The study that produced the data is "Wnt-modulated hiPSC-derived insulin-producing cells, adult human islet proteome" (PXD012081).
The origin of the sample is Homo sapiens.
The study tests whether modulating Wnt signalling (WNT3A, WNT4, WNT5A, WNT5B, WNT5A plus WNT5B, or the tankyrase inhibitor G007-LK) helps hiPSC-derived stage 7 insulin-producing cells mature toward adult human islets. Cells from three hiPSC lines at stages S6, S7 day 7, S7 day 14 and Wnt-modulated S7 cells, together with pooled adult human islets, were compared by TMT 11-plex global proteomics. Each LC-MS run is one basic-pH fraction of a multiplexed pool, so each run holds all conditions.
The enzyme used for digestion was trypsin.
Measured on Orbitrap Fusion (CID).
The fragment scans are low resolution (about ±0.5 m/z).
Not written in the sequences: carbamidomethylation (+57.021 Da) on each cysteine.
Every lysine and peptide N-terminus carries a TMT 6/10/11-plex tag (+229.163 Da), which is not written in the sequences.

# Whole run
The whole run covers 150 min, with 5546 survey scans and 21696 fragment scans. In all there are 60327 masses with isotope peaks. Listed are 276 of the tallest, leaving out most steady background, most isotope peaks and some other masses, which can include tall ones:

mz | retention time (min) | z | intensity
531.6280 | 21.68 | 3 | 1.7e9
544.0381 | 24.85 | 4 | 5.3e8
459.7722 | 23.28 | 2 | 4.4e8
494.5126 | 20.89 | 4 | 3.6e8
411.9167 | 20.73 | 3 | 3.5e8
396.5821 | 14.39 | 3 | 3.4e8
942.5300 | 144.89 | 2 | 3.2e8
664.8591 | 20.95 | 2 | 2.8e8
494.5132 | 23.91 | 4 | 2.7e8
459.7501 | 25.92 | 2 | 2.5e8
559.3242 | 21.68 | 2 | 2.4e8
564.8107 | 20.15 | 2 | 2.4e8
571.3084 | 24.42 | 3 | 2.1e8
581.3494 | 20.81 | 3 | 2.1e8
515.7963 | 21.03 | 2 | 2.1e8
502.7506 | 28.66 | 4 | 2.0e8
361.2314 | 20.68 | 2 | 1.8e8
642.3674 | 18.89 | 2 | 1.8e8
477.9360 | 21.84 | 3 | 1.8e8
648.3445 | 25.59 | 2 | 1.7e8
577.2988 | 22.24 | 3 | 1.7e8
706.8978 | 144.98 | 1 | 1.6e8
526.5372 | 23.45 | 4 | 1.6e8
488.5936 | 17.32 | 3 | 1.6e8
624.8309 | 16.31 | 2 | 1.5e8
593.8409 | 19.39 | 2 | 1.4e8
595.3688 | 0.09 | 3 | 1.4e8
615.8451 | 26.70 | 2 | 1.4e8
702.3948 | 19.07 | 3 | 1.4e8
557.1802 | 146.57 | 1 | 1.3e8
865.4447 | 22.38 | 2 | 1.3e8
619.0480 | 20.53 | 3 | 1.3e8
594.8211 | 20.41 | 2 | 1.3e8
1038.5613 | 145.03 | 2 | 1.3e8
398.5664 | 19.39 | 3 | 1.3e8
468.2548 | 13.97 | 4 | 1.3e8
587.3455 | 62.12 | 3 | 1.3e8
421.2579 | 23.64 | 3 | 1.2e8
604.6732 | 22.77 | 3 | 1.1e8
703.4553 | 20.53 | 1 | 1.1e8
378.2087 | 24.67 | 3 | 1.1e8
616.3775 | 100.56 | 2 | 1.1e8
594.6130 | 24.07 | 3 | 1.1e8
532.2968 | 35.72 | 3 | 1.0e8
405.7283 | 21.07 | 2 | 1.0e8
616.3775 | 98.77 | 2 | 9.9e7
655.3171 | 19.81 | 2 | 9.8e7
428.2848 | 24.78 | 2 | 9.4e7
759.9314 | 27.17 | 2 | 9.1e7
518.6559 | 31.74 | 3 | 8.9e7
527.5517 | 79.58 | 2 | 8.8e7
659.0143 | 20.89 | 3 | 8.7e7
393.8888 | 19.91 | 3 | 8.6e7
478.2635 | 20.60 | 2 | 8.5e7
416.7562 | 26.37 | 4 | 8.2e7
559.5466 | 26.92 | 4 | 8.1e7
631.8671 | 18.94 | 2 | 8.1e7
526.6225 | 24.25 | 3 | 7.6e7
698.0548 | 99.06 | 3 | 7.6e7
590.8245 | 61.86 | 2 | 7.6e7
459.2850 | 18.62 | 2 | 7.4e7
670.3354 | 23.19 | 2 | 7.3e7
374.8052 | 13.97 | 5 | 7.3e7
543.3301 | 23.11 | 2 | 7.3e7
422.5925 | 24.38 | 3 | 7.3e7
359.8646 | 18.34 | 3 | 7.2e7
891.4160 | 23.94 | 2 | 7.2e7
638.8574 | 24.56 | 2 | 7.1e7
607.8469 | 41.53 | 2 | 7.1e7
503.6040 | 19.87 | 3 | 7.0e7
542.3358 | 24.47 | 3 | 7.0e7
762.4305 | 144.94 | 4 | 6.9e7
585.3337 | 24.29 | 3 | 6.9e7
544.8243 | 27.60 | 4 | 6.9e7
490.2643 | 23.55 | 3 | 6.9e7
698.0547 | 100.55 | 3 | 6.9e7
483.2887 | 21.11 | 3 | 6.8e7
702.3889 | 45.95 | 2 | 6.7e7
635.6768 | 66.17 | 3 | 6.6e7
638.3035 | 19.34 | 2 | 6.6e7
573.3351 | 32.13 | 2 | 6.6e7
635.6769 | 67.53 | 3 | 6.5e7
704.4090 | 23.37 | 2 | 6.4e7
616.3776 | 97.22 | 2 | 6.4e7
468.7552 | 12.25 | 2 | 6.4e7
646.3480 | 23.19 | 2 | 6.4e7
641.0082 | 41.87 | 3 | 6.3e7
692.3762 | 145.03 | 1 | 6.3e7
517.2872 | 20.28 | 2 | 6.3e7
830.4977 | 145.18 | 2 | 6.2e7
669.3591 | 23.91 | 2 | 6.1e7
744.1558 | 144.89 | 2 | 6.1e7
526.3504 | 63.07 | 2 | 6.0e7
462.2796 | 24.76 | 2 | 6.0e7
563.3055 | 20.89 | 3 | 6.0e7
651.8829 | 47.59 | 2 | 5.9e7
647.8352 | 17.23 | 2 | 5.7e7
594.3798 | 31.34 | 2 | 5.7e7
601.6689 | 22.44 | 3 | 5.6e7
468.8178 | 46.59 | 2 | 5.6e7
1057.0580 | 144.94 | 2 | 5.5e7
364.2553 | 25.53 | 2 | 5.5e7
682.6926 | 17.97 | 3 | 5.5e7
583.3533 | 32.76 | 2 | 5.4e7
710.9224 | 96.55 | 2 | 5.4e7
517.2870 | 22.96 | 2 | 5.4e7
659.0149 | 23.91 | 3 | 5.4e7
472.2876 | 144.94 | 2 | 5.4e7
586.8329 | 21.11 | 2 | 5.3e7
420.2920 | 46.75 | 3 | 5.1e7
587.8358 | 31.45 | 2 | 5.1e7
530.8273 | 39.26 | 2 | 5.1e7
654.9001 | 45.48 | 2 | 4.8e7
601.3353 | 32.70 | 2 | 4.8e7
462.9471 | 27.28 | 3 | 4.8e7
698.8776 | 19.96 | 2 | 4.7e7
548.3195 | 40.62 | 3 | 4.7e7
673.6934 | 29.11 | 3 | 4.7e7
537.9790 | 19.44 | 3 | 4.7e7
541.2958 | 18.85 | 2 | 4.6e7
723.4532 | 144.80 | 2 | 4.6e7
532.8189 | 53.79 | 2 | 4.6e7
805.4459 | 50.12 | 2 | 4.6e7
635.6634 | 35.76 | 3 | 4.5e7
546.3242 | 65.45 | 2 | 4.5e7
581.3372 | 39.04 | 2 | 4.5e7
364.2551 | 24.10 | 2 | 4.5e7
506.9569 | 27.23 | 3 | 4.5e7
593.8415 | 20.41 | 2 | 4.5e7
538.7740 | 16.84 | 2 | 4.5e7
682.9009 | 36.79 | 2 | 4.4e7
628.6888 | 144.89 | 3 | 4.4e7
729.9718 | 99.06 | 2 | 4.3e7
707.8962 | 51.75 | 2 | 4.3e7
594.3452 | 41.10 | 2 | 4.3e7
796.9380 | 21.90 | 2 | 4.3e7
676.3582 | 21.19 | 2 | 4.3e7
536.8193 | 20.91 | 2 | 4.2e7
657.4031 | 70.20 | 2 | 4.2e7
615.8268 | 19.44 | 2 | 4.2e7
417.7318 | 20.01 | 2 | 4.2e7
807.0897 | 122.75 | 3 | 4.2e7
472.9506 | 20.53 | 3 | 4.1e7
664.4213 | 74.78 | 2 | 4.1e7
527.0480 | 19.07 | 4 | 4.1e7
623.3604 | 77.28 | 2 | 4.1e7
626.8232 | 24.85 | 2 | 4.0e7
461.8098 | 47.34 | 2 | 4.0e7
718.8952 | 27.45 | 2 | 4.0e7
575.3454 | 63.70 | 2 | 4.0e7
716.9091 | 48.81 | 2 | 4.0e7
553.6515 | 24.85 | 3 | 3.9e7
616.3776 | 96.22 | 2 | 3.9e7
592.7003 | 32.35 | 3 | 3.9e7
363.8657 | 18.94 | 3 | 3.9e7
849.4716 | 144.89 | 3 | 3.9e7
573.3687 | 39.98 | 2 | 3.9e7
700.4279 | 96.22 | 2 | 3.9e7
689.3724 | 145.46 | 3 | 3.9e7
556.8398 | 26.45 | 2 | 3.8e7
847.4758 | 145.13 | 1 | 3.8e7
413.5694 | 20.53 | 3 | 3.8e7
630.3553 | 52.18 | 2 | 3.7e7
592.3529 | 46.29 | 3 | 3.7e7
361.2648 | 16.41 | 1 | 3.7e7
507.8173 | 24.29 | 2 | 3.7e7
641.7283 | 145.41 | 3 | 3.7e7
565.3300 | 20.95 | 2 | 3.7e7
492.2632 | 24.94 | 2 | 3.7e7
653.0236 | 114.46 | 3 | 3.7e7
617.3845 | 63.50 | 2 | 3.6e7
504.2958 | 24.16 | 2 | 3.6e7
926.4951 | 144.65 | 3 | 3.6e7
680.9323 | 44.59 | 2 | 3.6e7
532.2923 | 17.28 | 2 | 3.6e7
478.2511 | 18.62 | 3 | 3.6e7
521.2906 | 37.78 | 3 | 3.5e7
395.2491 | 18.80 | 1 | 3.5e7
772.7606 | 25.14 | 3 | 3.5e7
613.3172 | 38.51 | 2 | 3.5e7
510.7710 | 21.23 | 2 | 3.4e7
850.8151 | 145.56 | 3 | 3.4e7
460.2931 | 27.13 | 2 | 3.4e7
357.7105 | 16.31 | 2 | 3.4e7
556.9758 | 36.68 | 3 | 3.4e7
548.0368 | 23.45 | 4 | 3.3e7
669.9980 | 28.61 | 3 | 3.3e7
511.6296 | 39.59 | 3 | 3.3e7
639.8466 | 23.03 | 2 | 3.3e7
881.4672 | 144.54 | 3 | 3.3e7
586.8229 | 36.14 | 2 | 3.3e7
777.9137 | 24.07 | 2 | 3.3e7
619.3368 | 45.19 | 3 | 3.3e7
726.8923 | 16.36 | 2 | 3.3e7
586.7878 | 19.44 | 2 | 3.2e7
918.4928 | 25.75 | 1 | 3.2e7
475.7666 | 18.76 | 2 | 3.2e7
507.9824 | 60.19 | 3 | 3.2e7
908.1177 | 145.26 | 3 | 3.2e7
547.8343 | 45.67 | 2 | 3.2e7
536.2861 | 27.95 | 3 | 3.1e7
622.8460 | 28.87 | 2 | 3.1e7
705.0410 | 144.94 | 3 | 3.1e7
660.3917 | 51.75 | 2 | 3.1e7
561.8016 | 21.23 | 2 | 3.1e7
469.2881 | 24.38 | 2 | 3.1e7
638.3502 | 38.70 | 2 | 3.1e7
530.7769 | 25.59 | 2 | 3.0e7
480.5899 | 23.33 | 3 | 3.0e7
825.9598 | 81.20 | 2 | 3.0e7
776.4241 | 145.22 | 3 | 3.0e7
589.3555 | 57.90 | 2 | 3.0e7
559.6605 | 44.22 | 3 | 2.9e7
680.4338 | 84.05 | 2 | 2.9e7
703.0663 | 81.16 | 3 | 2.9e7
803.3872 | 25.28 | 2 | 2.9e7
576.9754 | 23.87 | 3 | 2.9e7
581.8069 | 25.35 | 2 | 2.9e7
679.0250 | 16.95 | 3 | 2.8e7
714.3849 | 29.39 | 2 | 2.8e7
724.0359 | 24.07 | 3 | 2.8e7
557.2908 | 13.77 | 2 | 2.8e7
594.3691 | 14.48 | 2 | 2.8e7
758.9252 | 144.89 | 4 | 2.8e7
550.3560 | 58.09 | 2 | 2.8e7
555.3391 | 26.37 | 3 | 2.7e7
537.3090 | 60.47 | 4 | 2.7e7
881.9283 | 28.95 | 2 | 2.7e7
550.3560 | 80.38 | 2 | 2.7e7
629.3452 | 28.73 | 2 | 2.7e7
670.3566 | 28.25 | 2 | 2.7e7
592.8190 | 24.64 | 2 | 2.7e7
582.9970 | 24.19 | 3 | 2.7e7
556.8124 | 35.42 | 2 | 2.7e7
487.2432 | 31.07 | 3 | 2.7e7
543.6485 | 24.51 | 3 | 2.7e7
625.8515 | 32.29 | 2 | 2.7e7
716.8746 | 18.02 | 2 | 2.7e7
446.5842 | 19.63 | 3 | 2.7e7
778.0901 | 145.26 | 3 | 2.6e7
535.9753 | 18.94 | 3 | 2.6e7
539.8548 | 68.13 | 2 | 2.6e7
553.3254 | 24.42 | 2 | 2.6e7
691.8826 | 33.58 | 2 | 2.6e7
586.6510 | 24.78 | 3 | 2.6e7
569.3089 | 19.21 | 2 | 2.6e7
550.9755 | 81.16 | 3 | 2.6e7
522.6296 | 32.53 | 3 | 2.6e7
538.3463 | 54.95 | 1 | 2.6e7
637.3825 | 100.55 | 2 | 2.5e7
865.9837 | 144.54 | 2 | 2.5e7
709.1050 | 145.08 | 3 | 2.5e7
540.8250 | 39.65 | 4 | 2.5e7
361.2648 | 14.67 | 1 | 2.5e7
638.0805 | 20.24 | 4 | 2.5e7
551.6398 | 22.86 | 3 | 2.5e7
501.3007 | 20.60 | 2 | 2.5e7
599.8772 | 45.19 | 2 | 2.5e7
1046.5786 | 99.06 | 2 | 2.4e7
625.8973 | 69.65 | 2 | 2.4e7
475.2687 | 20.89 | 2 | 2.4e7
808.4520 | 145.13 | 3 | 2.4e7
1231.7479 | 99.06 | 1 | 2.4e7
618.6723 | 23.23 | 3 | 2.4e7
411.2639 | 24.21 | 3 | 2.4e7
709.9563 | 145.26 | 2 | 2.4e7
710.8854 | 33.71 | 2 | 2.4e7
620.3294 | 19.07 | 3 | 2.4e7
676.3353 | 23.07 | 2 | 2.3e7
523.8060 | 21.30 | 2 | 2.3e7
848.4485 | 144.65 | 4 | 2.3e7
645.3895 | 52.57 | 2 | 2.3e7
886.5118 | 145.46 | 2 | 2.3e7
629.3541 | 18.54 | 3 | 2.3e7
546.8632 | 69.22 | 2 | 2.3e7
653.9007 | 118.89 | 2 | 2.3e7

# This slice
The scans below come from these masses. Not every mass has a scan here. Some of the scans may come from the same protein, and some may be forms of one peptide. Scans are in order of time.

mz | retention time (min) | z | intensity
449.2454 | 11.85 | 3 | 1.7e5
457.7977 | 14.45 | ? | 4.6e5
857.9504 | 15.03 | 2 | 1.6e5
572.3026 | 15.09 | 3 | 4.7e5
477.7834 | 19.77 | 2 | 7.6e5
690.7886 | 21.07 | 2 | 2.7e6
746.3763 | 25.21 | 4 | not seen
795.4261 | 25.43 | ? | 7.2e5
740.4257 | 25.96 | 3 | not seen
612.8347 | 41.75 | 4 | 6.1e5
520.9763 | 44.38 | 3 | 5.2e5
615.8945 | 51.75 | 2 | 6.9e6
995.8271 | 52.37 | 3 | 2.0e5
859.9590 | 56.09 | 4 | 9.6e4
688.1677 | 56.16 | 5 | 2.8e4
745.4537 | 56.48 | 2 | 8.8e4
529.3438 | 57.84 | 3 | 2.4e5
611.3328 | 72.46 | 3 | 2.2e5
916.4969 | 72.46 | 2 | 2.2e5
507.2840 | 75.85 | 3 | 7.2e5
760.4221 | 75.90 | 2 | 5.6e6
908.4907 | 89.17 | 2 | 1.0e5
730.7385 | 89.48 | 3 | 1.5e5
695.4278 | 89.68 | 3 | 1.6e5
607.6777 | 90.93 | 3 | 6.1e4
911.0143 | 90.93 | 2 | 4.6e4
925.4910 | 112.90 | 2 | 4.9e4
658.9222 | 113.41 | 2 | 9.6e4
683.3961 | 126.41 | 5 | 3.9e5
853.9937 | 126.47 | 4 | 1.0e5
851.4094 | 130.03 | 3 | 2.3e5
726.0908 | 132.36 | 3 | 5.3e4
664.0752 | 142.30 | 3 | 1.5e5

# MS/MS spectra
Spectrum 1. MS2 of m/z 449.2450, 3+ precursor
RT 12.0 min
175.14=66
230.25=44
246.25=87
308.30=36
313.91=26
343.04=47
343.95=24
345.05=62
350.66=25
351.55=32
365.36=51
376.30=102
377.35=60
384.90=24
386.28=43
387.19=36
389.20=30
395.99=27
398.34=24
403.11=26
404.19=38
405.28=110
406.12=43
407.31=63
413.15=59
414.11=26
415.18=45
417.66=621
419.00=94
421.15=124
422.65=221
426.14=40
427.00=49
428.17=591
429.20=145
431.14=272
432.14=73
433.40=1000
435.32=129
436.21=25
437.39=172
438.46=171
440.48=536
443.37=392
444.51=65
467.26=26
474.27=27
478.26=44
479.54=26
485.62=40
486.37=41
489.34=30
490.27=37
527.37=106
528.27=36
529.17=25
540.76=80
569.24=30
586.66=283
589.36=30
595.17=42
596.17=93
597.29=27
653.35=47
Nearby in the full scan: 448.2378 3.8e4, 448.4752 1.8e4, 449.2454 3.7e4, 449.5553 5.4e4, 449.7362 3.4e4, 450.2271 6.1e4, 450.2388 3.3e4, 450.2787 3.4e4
What it could be:
  RVCTNPVDR | probable, 90%
Peak assignments: y1 (175.14), b1 (386.28), y3 (389.20), y7²⁺ or b5²⁺ (431.14), precursor-H2O³⁺ (443.37), y4 (486.37), b8²⁺ (586.66)

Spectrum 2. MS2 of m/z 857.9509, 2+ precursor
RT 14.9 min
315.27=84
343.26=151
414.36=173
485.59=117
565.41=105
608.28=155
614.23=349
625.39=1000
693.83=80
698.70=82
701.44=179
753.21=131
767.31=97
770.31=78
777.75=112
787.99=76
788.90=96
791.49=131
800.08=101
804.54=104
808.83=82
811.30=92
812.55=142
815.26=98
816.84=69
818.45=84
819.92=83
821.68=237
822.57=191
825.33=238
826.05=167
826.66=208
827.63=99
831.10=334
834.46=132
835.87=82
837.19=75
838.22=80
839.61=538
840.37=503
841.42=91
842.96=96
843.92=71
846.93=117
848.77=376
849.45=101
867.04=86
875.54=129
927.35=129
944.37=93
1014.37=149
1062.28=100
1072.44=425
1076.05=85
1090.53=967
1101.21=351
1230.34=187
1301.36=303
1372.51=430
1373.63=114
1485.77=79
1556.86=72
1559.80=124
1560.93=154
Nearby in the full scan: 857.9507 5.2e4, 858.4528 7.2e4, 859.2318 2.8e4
What it could be:
  LAAESSSSQPPQQR | secure, 99%
Peak assignments: a1 (315.27), b1 (343.26), b2 (414.36), y5-NH3 (608.28), b4 (614.23), y5 (625.39), b5 (701.44), y6 (753.21), b6-H2O (770.31), y7 (840.37), y7+i (841.42), precursor-H2O²⁺ (848.77), b7 (875.54), y8 (927.35), b8-H2O (944.37), y9 (1014.37), b9-H2O (1072.44), b9 (1090.53), y10 (1101.21), y11 (1230.34), y12 (1301.36), y13 (1372.51), y13+i (1373.63)

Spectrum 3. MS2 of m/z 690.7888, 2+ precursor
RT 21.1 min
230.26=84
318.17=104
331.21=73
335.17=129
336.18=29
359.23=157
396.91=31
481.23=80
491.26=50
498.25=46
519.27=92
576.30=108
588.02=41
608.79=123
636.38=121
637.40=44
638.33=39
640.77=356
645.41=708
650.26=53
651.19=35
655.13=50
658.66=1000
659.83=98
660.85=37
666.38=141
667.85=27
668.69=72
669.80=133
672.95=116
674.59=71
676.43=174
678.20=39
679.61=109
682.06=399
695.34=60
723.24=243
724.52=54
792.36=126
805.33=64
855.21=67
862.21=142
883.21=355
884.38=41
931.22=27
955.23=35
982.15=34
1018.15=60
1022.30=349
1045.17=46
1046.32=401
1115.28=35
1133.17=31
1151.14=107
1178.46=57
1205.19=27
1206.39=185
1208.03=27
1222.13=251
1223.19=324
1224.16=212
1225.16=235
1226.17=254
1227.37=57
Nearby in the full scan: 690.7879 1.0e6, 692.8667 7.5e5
What it could be:
  ECGFCYCR | secure, 99%
Peak assignments: y2-NH3 (318.17), a1 (331.21), y2 (335.17), b1 (359.23), y3-NH3 (481.23), a2 (491.26), y3 (498.25), b2 (519.27), b3 (576.30), precursor-H2O²⁺ (682.06), a4 (695.34), b4 (723.24), y5 (805.33), a5 (855.21), y6 (862.21), b5 (883.21), b5+i (884.38), y7 (1022.30), b6 (1046.32), a7 (1178.46), b7 (1206.39)

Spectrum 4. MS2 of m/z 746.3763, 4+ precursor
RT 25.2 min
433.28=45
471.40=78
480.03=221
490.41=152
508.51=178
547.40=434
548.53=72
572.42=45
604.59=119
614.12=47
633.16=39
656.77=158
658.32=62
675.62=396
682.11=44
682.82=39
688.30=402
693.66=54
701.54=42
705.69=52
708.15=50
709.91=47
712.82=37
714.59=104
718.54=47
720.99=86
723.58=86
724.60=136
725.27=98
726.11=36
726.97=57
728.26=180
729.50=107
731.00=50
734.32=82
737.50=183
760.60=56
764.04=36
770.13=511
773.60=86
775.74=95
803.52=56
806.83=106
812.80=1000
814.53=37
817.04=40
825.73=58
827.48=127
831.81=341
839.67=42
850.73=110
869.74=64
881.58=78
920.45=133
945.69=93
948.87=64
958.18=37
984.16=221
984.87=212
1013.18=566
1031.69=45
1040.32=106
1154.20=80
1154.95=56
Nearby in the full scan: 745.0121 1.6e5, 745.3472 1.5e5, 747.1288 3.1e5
What it could be:
  CLPGHKEEEDGEGAGPGEQGGGK | secure, 99%
Peak assignments: y2 (433.28), y8²⁺ (480.03), y3 (490.41), y9²⁺ (508.51), y4 (547.40), y4+i (548.53), y5 (675.62), b9²⁺ or b18³⁺ (770.13), b19³⁺ (812.80), b10²⁺ or y21³⁺ (827.48), b20³⁺ (831.81), b12²⁺ (920.45), b14²⁺ (984.87), b15²⁺ (1013.18)

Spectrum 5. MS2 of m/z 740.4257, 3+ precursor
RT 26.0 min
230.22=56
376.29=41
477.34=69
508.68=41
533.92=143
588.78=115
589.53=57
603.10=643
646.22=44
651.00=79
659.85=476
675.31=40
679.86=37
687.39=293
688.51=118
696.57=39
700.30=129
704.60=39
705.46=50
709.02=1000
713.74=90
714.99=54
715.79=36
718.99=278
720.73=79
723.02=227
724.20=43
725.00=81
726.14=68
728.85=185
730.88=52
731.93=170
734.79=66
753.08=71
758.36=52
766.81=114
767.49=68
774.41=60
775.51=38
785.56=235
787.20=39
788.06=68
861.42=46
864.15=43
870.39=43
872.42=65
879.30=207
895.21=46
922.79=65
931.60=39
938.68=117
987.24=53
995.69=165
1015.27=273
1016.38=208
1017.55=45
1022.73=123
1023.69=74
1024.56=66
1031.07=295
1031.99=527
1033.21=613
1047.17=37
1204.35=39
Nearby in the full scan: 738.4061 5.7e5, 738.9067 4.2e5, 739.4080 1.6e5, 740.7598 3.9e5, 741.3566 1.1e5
What it could be:
  NSSQSGGKPGSSPITK | secure, 99%
Peak assignments: y1 (376.29), y2 (477.34), b8²⁺ (603.10), b4 (646.22), b10²⁺ (679.86), y4 (687.39), y4+i (688.51), b12²⁺ (766.81), y5 (774.41), y5+i (775.51), y6 (861.42), y14²⁺ (895.21), b15²⁺ (922.79), y15²⁺ (938.68)

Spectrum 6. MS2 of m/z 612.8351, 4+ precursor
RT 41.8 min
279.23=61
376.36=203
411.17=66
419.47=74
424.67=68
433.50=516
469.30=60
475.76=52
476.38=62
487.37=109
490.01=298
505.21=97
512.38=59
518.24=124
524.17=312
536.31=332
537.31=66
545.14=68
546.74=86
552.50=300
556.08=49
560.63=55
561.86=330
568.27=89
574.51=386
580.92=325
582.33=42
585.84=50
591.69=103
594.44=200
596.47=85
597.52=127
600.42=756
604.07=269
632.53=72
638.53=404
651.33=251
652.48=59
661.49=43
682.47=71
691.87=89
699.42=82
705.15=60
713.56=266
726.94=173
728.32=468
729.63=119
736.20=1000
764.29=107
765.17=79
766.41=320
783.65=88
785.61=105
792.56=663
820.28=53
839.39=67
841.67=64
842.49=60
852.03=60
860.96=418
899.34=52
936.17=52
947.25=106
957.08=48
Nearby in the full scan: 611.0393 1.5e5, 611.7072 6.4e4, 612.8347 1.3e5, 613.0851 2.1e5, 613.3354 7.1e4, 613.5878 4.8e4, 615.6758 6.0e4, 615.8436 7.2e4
What it could be:
  GLSLQHIGRPHSGIDDCK | secure, 99%
Peak assignments: y1 (376.36), b6²⁺ (433.50), b3 (487.37), b7²⁺ (490.01), b12³⁺ (505.21), y7²⁺ (512.38), b13³⁺ (524.17), y2 (536.31), y2+i (537.31), b14³⁺ (561.86), y13³⁺ (574.51), y8²⁺ (580.92), b4-H2O (582.33), b9²⁺ (596.47), b4 (600.42), b16³⁺ (638.53), y3 (651.33), y3+i (652.48), b17³⁺ (691.87), b11²⁺ (713.56), y11-H2O²⁺ (726.94), b5 (728.32), y11²⁺ (736.20), y4 (766.41), y12-H2O²⁺ (783.65), b13²⁺ (785.61), y12²⁺ (792.56), y13²⁺ (860.96), b16²⁺ (957.08)

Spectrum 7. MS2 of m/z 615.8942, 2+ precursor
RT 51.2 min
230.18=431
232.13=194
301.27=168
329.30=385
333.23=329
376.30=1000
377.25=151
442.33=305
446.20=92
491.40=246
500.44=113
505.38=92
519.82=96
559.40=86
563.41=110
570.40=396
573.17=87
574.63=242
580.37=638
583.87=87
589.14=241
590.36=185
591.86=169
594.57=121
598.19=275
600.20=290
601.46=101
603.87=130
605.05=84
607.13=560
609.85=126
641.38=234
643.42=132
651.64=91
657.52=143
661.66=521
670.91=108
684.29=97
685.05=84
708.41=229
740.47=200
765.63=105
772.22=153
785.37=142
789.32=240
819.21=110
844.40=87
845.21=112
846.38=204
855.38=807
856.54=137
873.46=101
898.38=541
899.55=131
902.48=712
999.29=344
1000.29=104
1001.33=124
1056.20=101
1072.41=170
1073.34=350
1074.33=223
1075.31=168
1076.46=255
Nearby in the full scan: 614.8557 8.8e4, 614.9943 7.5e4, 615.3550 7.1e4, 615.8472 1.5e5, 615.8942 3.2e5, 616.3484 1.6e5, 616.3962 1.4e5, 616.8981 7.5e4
What it could be:
  VLQAVDK | secure, 99%
Peak assignments: a1 (301.27), b1 (329.30), y1 (376.30), y1+i (377.25), b2 (442.33), y2 (491.40), b3 (570.40), precursor-H2O²⁺ (607.13), b4 (641.38), y4-H2O (643.42), y4 (661.66), b5 (740.47), y5 (789.32), b6 (855.38), b6+i (856.54), y6 (902.48)

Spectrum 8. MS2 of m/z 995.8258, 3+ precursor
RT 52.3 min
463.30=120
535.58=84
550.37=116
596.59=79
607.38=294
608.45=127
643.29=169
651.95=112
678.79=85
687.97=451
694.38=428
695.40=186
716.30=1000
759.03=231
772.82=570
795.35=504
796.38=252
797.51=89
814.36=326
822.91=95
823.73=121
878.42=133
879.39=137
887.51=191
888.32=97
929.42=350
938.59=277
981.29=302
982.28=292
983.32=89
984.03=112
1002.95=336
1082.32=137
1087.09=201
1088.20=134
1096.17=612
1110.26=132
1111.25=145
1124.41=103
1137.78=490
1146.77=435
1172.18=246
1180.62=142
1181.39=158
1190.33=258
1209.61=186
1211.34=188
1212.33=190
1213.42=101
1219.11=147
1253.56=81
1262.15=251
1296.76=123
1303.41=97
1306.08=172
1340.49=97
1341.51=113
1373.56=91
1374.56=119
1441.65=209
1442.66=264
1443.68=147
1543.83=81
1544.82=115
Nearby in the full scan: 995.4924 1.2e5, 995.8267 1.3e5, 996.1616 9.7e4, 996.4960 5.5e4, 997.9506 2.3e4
What it could be:
  VEHN(deam)QSYSQAGITETEWTSGSSK | uncertain, 55%
  VEHNQ(deam)SYSQAGITETEWTSGSSK | outside chance, 20%
  VEHNQSYSQ(deam)AGITETEWTSGSSK | outside chance, 15%
The doubt is over which residue is modified.
Peak assignments for the leading candidate: y2 (463.30), y3 (550.37), y4 (607.38), y4+i (608.45), b10²⁺ (687.97), y5 (694.38), y5+i (695.40), b11²⁺ (716.30), b12²⁺ (772.82), y6 (795.35), y6+i (796.38), b13-H2O²⁺ (814.36), b15-H2O²⁺ (929.42), b15²⁺ (938.59), y7 (981.29), b16²⁺ (1002.95), b17-H2O²⁺ (1087.09), b17²⁺ (1096.17), b18²⁺ (1146.77), b19²⁺ (1190.33), b20-H2O²⁺ (1209.61), b21²⁺ (1262.15), b22-H2O²⁺ (1296.76), b22²⁺ (1306.08), y10 (1340.49), b10 (1374.56), y11 (1441.65), b12 (1544.82)

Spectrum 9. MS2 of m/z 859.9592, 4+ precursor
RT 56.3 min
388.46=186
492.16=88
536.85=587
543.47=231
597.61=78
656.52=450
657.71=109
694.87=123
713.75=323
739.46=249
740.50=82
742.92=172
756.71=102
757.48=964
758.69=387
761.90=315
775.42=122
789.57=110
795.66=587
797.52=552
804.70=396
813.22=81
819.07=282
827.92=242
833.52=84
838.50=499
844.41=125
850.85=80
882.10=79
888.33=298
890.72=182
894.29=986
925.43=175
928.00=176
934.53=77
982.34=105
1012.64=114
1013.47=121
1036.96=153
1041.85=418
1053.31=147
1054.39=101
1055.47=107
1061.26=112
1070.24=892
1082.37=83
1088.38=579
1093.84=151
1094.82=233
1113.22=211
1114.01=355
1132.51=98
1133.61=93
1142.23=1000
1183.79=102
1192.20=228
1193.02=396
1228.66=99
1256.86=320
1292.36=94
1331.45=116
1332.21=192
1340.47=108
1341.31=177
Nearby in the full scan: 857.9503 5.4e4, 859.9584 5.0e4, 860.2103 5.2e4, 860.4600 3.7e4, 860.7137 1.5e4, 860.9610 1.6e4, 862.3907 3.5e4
What it could be:
  VTLLTPAGATGSGGGTSGDSSKGEDKQDR | secure, 99%
Peak assignments: y4²⁺ (388.46), b3 (543.47), b4 (656.52), b4+i (657.71), y16³⁺ (694.87), y17³⁺ (713.75), b5-H2O (739.46), b5-H2O+i (740.50), y18³⁺ (742.92), b5 (757.48), y19³⁺ (761.90), y4 (775.42), y20³⁺ (795.66), y10²⁺ (804.70), y22³⁺ (838.50), y5 or y12²⁺ (890.72), y24³⁺ (894.29), y25³⁺ (928.00), y15²⁺ (1013.47), y16²⁺ (1041.85), y17-H2O²⁺ (1061.26), y17²⁺ (1070.24), b28³⁺ (1088.38), y18²⁺ (1114.01), y19²⁺ (1142.23), a11 or y20-H2O²⁺ (1183.79), y20²⁺ (1193.02), y22²⁺ (1256.86), y23²⁺ (1292.36)

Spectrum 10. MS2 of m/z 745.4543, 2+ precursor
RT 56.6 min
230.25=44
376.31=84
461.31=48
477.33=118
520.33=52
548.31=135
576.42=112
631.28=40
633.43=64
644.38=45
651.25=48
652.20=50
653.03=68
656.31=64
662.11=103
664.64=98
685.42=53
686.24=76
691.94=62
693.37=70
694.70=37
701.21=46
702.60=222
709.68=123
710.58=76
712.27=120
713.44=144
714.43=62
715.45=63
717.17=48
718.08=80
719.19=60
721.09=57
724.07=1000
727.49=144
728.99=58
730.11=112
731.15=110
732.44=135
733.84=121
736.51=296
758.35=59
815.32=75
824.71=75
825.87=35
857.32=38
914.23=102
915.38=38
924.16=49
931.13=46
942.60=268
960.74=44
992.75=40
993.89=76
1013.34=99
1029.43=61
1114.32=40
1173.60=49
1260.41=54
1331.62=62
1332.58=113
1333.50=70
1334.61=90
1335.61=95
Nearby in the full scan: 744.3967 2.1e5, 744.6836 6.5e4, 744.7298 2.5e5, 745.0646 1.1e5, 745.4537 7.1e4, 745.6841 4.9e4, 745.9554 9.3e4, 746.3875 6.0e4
What it could be:
  SGSSPLGVVTK | secure, 99%
Peak assignments: y1 (376.31), b3 (461.31), y2 (477.33), a4 (520.33), b4 (548.31), y3 (576.42), y5-NH3 (715.45), y5 (732.44), precursor-H2O²⁺ (736.51), b6 (758.35), b7 (815.32), y7 (942.60), y10 (1173.60)

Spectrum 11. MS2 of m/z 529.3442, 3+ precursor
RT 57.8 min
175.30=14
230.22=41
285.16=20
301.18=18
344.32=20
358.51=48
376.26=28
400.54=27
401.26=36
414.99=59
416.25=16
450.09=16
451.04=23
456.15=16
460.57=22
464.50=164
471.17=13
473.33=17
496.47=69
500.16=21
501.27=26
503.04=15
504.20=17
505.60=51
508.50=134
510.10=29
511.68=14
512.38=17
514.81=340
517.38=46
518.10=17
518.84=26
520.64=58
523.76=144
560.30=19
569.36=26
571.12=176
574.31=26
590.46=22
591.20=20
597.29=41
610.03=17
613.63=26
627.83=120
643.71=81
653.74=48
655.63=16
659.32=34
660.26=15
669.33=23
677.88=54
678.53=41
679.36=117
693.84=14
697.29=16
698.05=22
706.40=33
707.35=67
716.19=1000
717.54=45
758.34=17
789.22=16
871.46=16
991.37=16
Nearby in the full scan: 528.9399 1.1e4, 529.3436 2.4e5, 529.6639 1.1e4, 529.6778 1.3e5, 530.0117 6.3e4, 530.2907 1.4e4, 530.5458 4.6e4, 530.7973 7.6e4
What it could be:
  AGKIVVNLTGR | secure, 99%
Peak assignments: b5²⁺ (464.50), precursor-H2O³⁺ (523.76), b7²⁺ (571.12), b8²⁺ (627.83), y10²⁺ (643.71), y6 (659.32), y6+i (660.26), b9²⁺ (677.88), b10²⁺ (706.40)

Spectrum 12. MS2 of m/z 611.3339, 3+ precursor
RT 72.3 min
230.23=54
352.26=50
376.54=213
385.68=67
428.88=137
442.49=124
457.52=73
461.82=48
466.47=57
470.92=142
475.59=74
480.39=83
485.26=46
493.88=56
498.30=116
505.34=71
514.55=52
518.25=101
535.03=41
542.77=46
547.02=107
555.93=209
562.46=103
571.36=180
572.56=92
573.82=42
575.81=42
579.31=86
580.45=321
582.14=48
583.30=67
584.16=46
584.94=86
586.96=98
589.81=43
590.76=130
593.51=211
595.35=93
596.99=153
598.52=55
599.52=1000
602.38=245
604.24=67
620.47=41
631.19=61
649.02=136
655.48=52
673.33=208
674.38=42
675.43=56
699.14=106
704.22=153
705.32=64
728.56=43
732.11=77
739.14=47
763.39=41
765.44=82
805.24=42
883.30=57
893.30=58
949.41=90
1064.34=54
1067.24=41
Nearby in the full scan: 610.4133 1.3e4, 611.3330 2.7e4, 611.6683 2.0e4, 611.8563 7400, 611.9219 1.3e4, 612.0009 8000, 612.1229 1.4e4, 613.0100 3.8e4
What it could be:
  TIQTPIGSTWNTQR | probable, 90%
Peak assignments: b7-H2O²⁺ (461.82), b7²⁺ (470.92), y4 (518.25), b9-H2O²⁺ (555.93), y10-H2O²⁺ (571.36), y10²⁺ (580.45), b10-H2O²⁺ (649.02), b4 (673.33), b4+i (674.38), y5 (704.22), y5+i (705.32), b12²⁺ (765.44), y8 (949.41)

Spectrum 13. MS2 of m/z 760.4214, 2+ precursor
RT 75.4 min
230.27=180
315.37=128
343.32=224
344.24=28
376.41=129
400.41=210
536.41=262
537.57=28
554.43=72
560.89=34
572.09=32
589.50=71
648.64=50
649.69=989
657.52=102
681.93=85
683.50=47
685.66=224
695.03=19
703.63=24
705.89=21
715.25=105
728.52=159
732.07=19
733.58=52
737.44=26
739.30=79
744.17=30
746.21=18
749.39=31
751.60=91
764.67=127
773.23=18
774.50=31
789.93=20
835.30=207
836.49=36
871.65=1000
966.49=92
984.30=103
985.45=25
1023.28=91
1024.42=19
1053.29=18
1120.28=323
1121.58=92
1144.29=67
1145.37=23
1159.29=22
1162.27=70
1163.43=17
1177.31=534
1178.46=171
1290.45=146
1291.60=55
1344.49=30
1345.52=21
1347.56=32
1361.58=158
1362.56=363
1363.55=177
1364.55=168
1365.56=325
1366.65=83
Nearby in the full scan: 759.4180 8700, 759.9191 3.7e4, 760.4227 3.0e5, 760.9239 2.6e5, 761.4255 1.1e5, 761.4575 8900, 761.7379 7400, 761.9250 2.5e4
What it could be:
  LGPGMADICK | secure, 99%
Peak assignments: a1 (315.37), b1 (343.32), y1 (376.41), b2 (400.41), y2 or b4-H2O (536.41), b4 (554.43), y8²⁺ (560.89), y9²⁺ (589.50), y3 (649.69), a5 (657.52), b5 (685.66), a6 (728.52), precursor-H2O²⁺ (751.60), y4 (764.67), y5 (835.30), y5+i (836.49), b7 (871.65), y6 (966.49), y8 (1120.28), y9 (1177.31), y9+i (1178.46)

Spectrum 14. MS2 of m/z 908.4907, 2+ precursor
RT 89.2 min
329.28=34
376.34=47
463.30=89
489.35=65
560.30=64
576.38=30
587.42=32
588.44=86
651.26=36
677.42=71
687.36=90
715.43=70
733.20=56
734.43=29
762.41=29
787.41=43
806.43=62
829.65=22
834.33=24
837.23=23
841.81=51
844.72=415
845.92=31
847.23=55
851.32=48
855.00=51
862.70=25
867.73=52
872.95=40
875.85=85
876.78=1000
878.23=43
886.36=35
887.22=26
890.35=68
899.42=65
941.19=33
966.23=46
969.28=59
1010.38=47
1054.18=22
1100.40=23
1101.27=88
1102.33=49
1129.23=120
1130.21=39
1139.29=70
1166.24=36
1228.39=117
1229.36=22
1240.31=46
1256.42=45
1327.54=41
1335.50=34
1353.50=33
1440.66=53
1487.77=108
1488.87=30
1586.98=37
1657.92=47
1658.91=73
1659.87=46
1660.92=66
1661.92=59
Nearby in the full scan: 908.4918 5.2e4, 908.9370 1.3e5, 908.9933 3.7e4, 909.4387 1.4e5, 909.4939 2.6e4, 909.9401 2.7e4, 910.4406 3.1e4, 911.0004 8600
What it could be:
  VCVVCYETISK | secure, 99%
Peak assignments: b1 (329.28), y1 (376.34), y2 (463.30), b2 (489.35), a3 (560.30), y3 (576.38), b3 (588.44), y4 (677.42), b4 (687.36), y5 (806.43), b5 (847.23), precursor-H2O²⁺ (899.42), b6 (1010.38), y7 (1129.23), y7+i (1130.21), y8 (1228.39), y8+i (1229.36), y9 (1327.54), b9-H2O (1335.50), b9 (1353.50), b10 (1440.66), y10 (1487.77), y10+i (1488.87)

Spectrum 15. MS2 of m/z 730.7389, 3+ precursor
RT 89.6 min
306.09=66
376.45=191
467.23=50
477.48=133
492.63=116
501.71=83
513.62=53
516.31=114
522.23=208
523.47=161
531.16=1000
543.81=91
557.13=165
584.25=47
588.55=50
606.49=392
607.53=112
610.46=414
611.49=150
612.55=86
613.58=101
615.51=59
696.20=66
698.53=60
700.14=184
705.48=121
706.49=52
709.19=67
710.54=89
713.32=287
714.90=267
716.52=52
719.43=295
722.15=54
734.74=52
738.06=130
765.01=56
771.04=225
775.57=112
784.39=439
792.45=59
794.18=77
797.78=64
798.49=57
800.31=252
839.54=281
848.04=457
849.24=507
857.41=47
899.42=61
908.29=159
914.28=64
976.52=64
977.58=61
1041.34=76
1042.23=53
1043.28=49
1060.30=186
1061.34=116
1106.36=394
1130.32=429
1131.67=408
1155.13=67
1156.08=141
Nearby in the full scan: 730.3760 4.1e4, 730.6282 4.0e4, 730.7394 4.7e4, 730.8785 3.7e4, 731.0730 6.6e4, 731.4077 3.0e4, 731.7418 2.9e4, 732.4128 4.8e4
What it could be:
  SLLGLSNSEPNGSVETK | secure, 99%
Peak assignments: b8²⁺ (501.71), y8²⁺ (531.16), y3 (606.49), y3+i (607.53), b12²⁺ (700.14), y4 (705.48), y4+i (706.49), b5 (713.32), y5 (792.45), b6 (800.31), y6 (849.24), b15²⁺ (857.41), b16²⁺ (908.29), b7 (914.28), y8 (1060.30), y8+i (1061.34), b9 (1130.32)

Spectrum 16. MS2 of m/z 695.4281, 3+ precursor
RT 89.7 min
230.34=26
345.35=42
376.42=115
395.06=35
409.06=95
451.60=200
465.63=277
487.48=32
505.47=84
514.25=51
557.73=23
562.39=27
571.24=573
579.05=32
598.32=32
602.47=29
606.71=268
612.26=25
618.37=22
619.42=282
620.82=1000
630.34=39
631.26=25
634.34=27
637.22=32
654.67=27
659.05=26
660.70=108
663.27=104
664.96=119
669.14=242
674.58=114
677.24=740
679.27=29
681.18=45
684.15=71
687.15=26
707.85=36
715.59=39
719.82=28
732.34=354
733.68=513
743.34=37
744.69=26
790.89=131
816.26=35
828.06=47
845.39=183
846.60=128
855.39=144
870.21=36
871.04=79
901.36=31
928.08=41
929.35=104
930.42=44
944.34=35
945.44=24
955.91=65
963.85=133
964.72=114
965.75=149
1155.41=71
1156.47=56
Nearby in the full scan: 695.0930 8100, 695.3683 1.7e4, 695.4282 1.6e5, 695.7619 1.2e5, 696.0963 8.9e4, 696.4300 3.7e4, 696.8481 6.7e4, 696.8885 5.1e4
What it could be:
  DKNLPNVIINEK | secure, 99%
Peak assignments: b1 (345.35), y1 (376.42), b3²⁺ (409.06), b4²⁺ (465.63), y2 (505.47), b6²⁺ (571.24), y3 (619.42), b7²⁺ (620.82), a2 (674.58), b8²⁺ (677.24), y4 (732.34), b9²⁺ (733.68), b10²⁺ (790.89), y5 (845.39), b11²⁺ (855.39), b4 (929.35), b4+i (930.42)

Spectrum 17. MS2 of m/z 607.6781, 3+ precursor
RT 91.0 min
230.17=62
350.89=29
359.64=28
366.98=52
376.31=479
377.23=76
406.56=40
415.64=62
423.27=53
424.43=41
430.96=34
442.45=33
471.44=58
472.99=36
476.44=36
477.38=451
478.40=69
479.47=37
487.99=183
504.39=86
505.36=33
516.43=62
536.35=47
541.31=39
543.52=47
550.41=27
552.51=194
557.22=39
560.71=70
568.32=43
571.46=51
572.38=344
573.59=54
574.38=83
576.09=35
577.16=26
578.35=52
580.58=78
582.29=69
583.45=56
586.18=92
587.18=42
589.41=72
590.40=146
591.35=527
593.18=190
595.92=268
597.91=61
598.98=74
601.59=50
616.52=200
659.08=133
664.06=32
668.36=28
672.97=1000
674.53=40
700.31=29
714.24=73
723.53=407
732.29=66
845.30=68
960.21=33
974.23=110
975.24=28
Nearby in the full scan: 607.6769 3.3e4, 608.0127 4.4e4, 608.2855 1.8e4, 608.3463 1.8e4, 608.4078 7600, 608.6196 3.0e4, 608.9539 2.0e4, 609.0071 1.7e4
What it could be:
  LQNM(ox)LEEQLTK | secure, 99%
Peak assignments: y1 (376.31), y1+i (377.23), b2 (471.44), y2 (477.38), y2+i (478.40), b6²⁺ (487.99), b7²⁺ (552.51), y3-H2O (572.38), y3 (590.40), b8²⁺ (616.52), b9²⁺ (672.97), b10²⁺ (723.53), b4 (732.29)

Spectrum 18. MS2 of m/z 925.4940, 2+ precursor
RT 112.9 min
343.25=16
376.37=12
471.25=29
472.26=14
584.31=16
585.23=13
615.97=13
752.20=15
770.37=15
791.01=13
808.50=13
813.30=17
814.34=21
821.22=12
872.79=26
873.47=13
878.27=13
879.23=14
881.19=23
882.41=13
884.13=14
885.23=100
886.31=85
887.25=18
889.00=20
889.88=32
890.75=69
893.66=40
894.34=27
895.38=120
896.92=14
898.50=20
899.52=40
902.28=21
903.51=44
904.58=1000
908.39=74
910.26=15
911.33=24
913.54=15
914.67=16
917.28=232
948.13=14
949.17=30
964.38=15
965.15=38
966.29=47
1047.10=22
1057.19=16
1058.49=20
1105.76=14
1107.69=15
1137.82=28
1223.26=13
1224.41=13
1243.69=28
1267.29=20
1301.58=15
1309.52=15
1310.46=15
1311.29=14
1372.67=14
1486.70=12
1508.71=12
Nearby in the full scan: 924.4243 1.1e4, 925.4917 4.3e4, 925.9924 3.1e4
What it could be: no confident match

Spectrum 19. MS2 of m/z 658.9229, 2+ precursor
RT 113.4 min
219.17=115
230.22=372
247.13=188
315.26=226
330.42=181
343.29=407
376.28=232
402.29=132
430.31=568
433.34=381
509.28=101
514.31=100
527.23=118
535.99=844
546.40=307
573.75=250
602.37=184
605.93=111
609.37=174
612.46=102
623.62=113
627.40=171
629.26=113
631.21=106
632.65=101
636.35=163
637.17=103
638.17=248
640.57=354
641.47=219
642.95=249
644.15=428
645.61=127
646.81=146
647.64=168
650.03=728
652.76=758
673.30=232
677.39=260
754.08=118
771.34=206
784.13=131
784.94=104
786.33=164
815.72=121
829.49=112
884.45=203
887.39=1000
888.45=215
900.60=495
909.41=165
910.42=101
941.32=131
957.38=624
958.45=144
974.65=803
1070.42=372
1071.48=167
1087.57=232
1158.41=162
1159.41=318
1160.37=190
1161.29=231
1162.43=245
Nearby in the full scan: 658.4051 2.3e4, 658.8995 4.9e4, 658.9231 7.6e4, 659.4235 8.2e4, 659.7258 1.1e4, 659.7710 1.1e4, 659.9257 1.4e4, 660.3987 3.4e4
What it could be:
  LSPIMLGK | secure, 99%
Peak assignments: a1 (315.26), b1 (343.29), y1 (376.28), a2 (402.29), b2 (430.31), y2 (433.34), b3-H2O (509.28), b3 (527.23), y3 (546.40), a4 (612.46), b4 (640.57), precursor-H2O²⁺ (650.03), y4 (677.39), b5 (771.34), b6 (884.45), y6 (887.39), y6+i (888.45), y7 (974.65)

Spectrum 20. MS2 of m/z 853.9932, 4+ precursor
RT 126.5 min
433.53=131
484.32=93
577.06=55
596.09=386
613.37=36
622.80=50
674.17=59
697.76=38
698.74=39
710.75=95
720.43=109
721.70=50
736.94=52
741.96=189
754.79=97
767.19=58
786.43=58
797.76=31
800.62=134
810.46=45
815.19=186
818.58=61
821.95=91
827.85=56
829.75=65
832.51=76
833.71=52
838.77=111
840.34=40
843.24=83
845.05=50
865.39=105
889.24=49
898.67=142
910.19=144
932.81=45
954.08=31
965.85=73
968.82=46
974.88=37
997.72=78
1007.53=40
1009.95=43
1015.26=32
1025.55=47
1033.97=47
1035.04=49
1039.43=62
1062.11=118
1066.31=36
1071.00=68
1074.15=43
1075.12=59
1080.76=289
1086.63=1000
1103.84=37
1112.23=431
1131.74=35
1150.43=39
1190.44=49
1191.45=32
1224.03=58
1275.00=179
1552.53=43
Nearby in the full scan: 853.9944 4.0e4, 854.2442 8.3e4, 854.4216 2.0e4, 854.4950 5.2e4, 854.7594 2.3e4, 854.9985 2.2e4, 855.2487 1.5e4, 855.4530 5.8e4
What it could be:
  YKDGTELELKENDIKPLTSFR | secure, 99%
Peak assignments: b3²⁺ (433.53), y8²⁺ (596.09), y10²⁺ (710.75), y6 (720.43), b13³⁺ (741.96), y15³⁺ or b9²⁺ (754.79), b3 (865.39), b15³⁺ (898.67), b11²⁺ (997.72), b13²⁺ (1112.23), y18²⁺ (1275.00)

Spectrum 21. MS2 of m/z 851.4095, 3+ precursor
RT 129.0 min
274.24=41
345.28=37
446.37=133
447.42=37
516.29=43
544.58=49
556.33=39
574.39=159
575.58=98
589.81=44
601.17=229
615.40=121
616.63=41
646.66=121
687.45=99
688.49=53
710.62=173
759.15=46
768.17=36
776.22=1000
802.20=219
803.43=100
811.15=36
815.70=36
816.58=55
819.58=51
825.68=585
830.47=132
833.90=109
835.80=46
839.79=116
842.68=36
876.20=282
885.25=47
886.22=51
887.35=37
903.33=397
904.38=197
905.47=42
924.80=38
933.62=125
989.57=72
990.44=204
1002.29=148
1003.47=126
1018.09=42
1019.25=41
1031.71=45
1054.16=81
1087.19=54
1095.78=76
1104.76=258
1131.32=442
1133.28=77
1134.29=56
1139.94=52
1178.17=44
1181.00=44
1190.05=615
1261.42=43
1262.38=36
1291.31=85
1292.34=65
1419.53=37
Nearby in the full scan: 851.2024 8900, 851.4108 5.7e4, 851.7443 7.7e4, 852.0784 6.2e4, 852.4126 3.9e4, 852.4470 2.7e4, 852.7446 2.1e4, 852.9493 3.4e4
What it could be:
  NGDVCQDCIQMVTDIQTAVR | secure, 99%
Peak assignments: y2 (274.24), y3 (345.28), y4 (446.37), y4+i (447.42), b3 (516.29), y5-H2O (556.33), y5 (574.39), b4 (615.40), y6 (687.45), y6+i (688.49), b10²⁺ (710.62), y13²⁺ (768.17), b11²⁺ (776.22), y7 (802.20), y14²⁺ or b12²⁺ (825.68), b13²⁺ (876.20), y8 or b6 (903.33), b14²⁺ (933.62), a7 or b15²⁺ (990.44), y9 (1002.29), b16²⁺ (1054.16), b17²⁺ (1104.76), b18-H2O²⁺ (1131.32), b18²⁺ (1139.94), b19²⁺ (1190.05), b9 (1291.31), b9+i (1292.34), b10 (1419.53)

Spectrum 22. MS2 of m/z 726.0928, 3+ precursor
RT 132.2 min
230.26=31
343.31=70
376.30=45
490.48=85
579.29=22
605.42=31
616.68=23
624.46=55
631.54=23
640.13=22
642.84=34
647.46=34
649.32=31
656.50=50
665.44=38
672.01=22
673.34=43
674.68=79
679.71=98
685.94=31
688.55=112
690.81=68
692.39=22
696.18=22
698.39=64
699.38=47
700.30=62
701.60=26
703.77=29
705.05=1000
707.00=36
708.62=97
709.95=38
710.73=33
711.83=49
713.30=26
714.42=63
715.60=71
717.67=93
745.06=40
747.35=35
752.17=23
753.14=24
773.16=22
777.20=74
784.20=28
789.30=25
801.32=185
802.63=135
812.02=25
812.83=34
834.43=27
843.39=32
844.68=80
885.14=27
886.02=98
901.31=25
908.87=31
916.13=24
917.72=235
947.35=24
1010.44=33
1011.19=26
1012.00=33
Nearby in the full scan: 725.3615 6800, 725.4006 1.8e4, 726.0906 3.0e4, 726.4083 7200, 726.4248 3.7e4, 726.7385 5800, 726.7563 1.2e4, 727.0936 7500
What it could be:
  LPIAPLIM(ox)GSHPVDNK | secure, 98%
Peak assignments: b1 (343.31), y1 (376.30), y2 (490.48), y3 (605.42), b4 (624.46), y10²⁺ (672.01), b11-H2O²⁺ (679.71), b11²⁺ (688.55), y5 (801.32), y15²⁺ (917.72)

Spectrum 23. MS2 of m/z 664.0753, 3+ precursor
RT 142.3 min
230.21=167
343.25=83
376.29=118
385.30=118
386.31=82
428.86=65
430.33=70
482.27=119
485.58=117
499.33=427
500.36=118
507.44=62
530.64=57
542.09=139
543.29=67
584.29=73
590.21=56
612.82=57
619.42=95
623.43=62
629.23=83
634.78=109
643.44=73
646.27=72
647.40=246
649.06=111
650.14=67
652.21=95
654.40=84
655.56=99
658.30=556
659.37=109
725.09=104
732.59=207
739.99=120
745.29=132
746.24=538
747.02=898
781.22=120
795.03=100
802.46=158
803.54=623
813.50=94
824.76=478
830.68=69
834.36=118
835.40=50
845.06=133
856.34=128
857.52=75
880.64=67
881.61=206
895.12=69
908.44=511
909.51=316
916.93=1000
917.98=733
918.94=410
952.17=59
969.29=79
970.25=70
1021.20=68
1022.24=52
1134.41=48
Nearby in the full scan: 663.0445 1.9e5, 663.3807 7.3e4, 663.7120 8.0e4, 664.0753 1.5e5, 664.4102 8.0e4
What it could be:
  LSLDSYLLKPVQR | secure, 99%
Peak assignments: b1 (343.25), y5²⁺ (428.86), b2 (430.33), y4-NH3 (482.27), y6²⁺ (485.58), y4 (499.33), y4+i (500.36), y7²⁺ (542.09), y8²⁺ (623.43), b5 (745.29), b9²⁺ (746.24), y11²⁺ (781.22), b10²⁺ (795.03), y12²⁺ (824.76), y5 (856.34), y5+i (857.52), b6 or b12²⁺ (908.44), b8 (1134.41)

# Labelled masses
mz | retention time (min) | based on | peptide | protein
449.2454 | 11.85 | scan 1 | RVCTNPVDR | GTF3C5
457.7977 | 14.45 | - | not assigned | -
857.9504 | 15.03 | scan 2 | LAAESSSSQPPQQR | DTNA
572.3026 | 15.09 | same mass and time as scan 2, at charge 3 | LAAESSSSQPPQQR | DTNA
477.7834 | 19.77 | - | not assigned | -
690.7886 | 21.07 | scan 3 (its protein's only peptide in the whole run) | ECGFCYCR | TRIM44 (rests on one peptide)
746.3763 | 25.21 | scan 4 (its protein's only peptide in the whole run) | CLPGHKEEEDGEGAGPGEQGGGK | ESRRA (rests on one peptide)
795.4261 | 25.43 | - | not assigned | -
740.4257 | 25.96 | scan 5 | NSSQSGGKPGSSPITK | MED1
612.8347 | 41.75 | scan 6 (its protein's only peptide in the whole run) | GLSLQHIGRPHSGIDDCK | ERI3 (rests on one peptide)
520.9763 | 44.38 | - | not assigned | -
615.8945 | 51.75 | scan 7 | VLQAVDK | GPN2
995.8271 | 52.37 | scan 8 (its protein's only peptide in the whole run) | VEHN(deam)QSYSQAGITETEWTSGSSK (site uncertain) | TMPO (rests on one peptide)
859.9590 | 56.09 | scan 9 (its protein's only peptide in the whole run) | VTLLTPAGATGSGGGTSGDSSKGEDKQDR | UPF3B (rests on one peptide)
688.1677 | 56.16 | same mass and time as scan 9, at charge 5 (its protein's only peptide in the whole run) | VTLLTPAGATGSGGGTSGDSSKGEDKQDR | UPF3B (rests on one peptide)
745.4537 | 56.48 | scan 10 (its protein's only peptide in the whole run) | SGSSPLGVVTK | ZNF516 (rests on one peptide)
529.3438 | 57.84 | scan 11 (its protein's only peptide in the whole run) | AGKIVVNLTGR | RPS15A (rests on one peptide)
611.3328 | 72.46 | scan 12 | TIQTPIGSTWNTQR | UTP14A (or a close relative)
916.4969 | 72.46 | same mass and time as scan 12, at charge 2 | TIQTPIGSTWNTQR | UTP14A (or a close relative)
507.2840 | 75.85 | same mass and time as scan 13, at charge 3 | LGPGMADICK | PSAP
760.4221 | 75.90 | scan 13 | LGPGMADICK | PSAP
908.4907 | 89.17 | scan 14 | VCVVCYETISK | ZFYVE16
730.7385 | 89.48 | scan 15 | SLLGLSNSEPNGSVETK | STRN3
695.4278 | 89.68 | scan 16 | DKNLPNVIINEK | UTP14A
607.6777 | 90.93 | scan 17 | LQNM(ox)LEEQLTK | GRIPAP1
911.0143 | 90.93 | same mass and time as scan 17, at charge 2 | LQNM(ox)LEEQLTK | GRIPAP1
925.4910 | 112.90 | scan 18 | not assigned | -
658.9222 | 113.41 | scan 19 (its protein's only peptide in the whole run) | LSPIMLGK | DESI1 (rests on one peptide)
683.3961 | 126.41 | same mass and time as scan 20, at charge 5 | YKDGTELELKENDIKPLTSFR | LBR
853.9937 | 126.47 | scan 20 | YKDGTELELKENDIKPLTSFR | LBR
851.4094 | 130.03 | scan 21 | NGDVCQDCIQMVTDIQTAVR | PSAP
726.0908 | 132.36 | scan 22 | LPIAPLIM(ox)GSHPVDNK | MED1
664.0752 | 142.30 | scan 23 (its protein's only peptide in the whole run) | LSLDSYLLKPVQR | MCF2L (rests on one peptide)

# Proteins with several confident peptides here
- Scans 5 and 22: 2 peptides of Mediator of RNA polymerase II transcription subunit 1 (MED1, Q15648). These scans cover residues 268-283 and 1145-1160 of its 1581 residues.
- Scans 12 and 16: 2 peptides of U3 small nucleolar RNA-associated protein 14 homolog A (UTP14A, Q9BVJ6). These scans cover residues 661-672 and 698-711 of its 771 residues. 1 of the peptides could also come from a close relative.
- Scans 13 and 21: 2 peptides of Prosaposin (PSAP, P07602). These scans cover residues 194-213 and 233-242 of its 524 residues.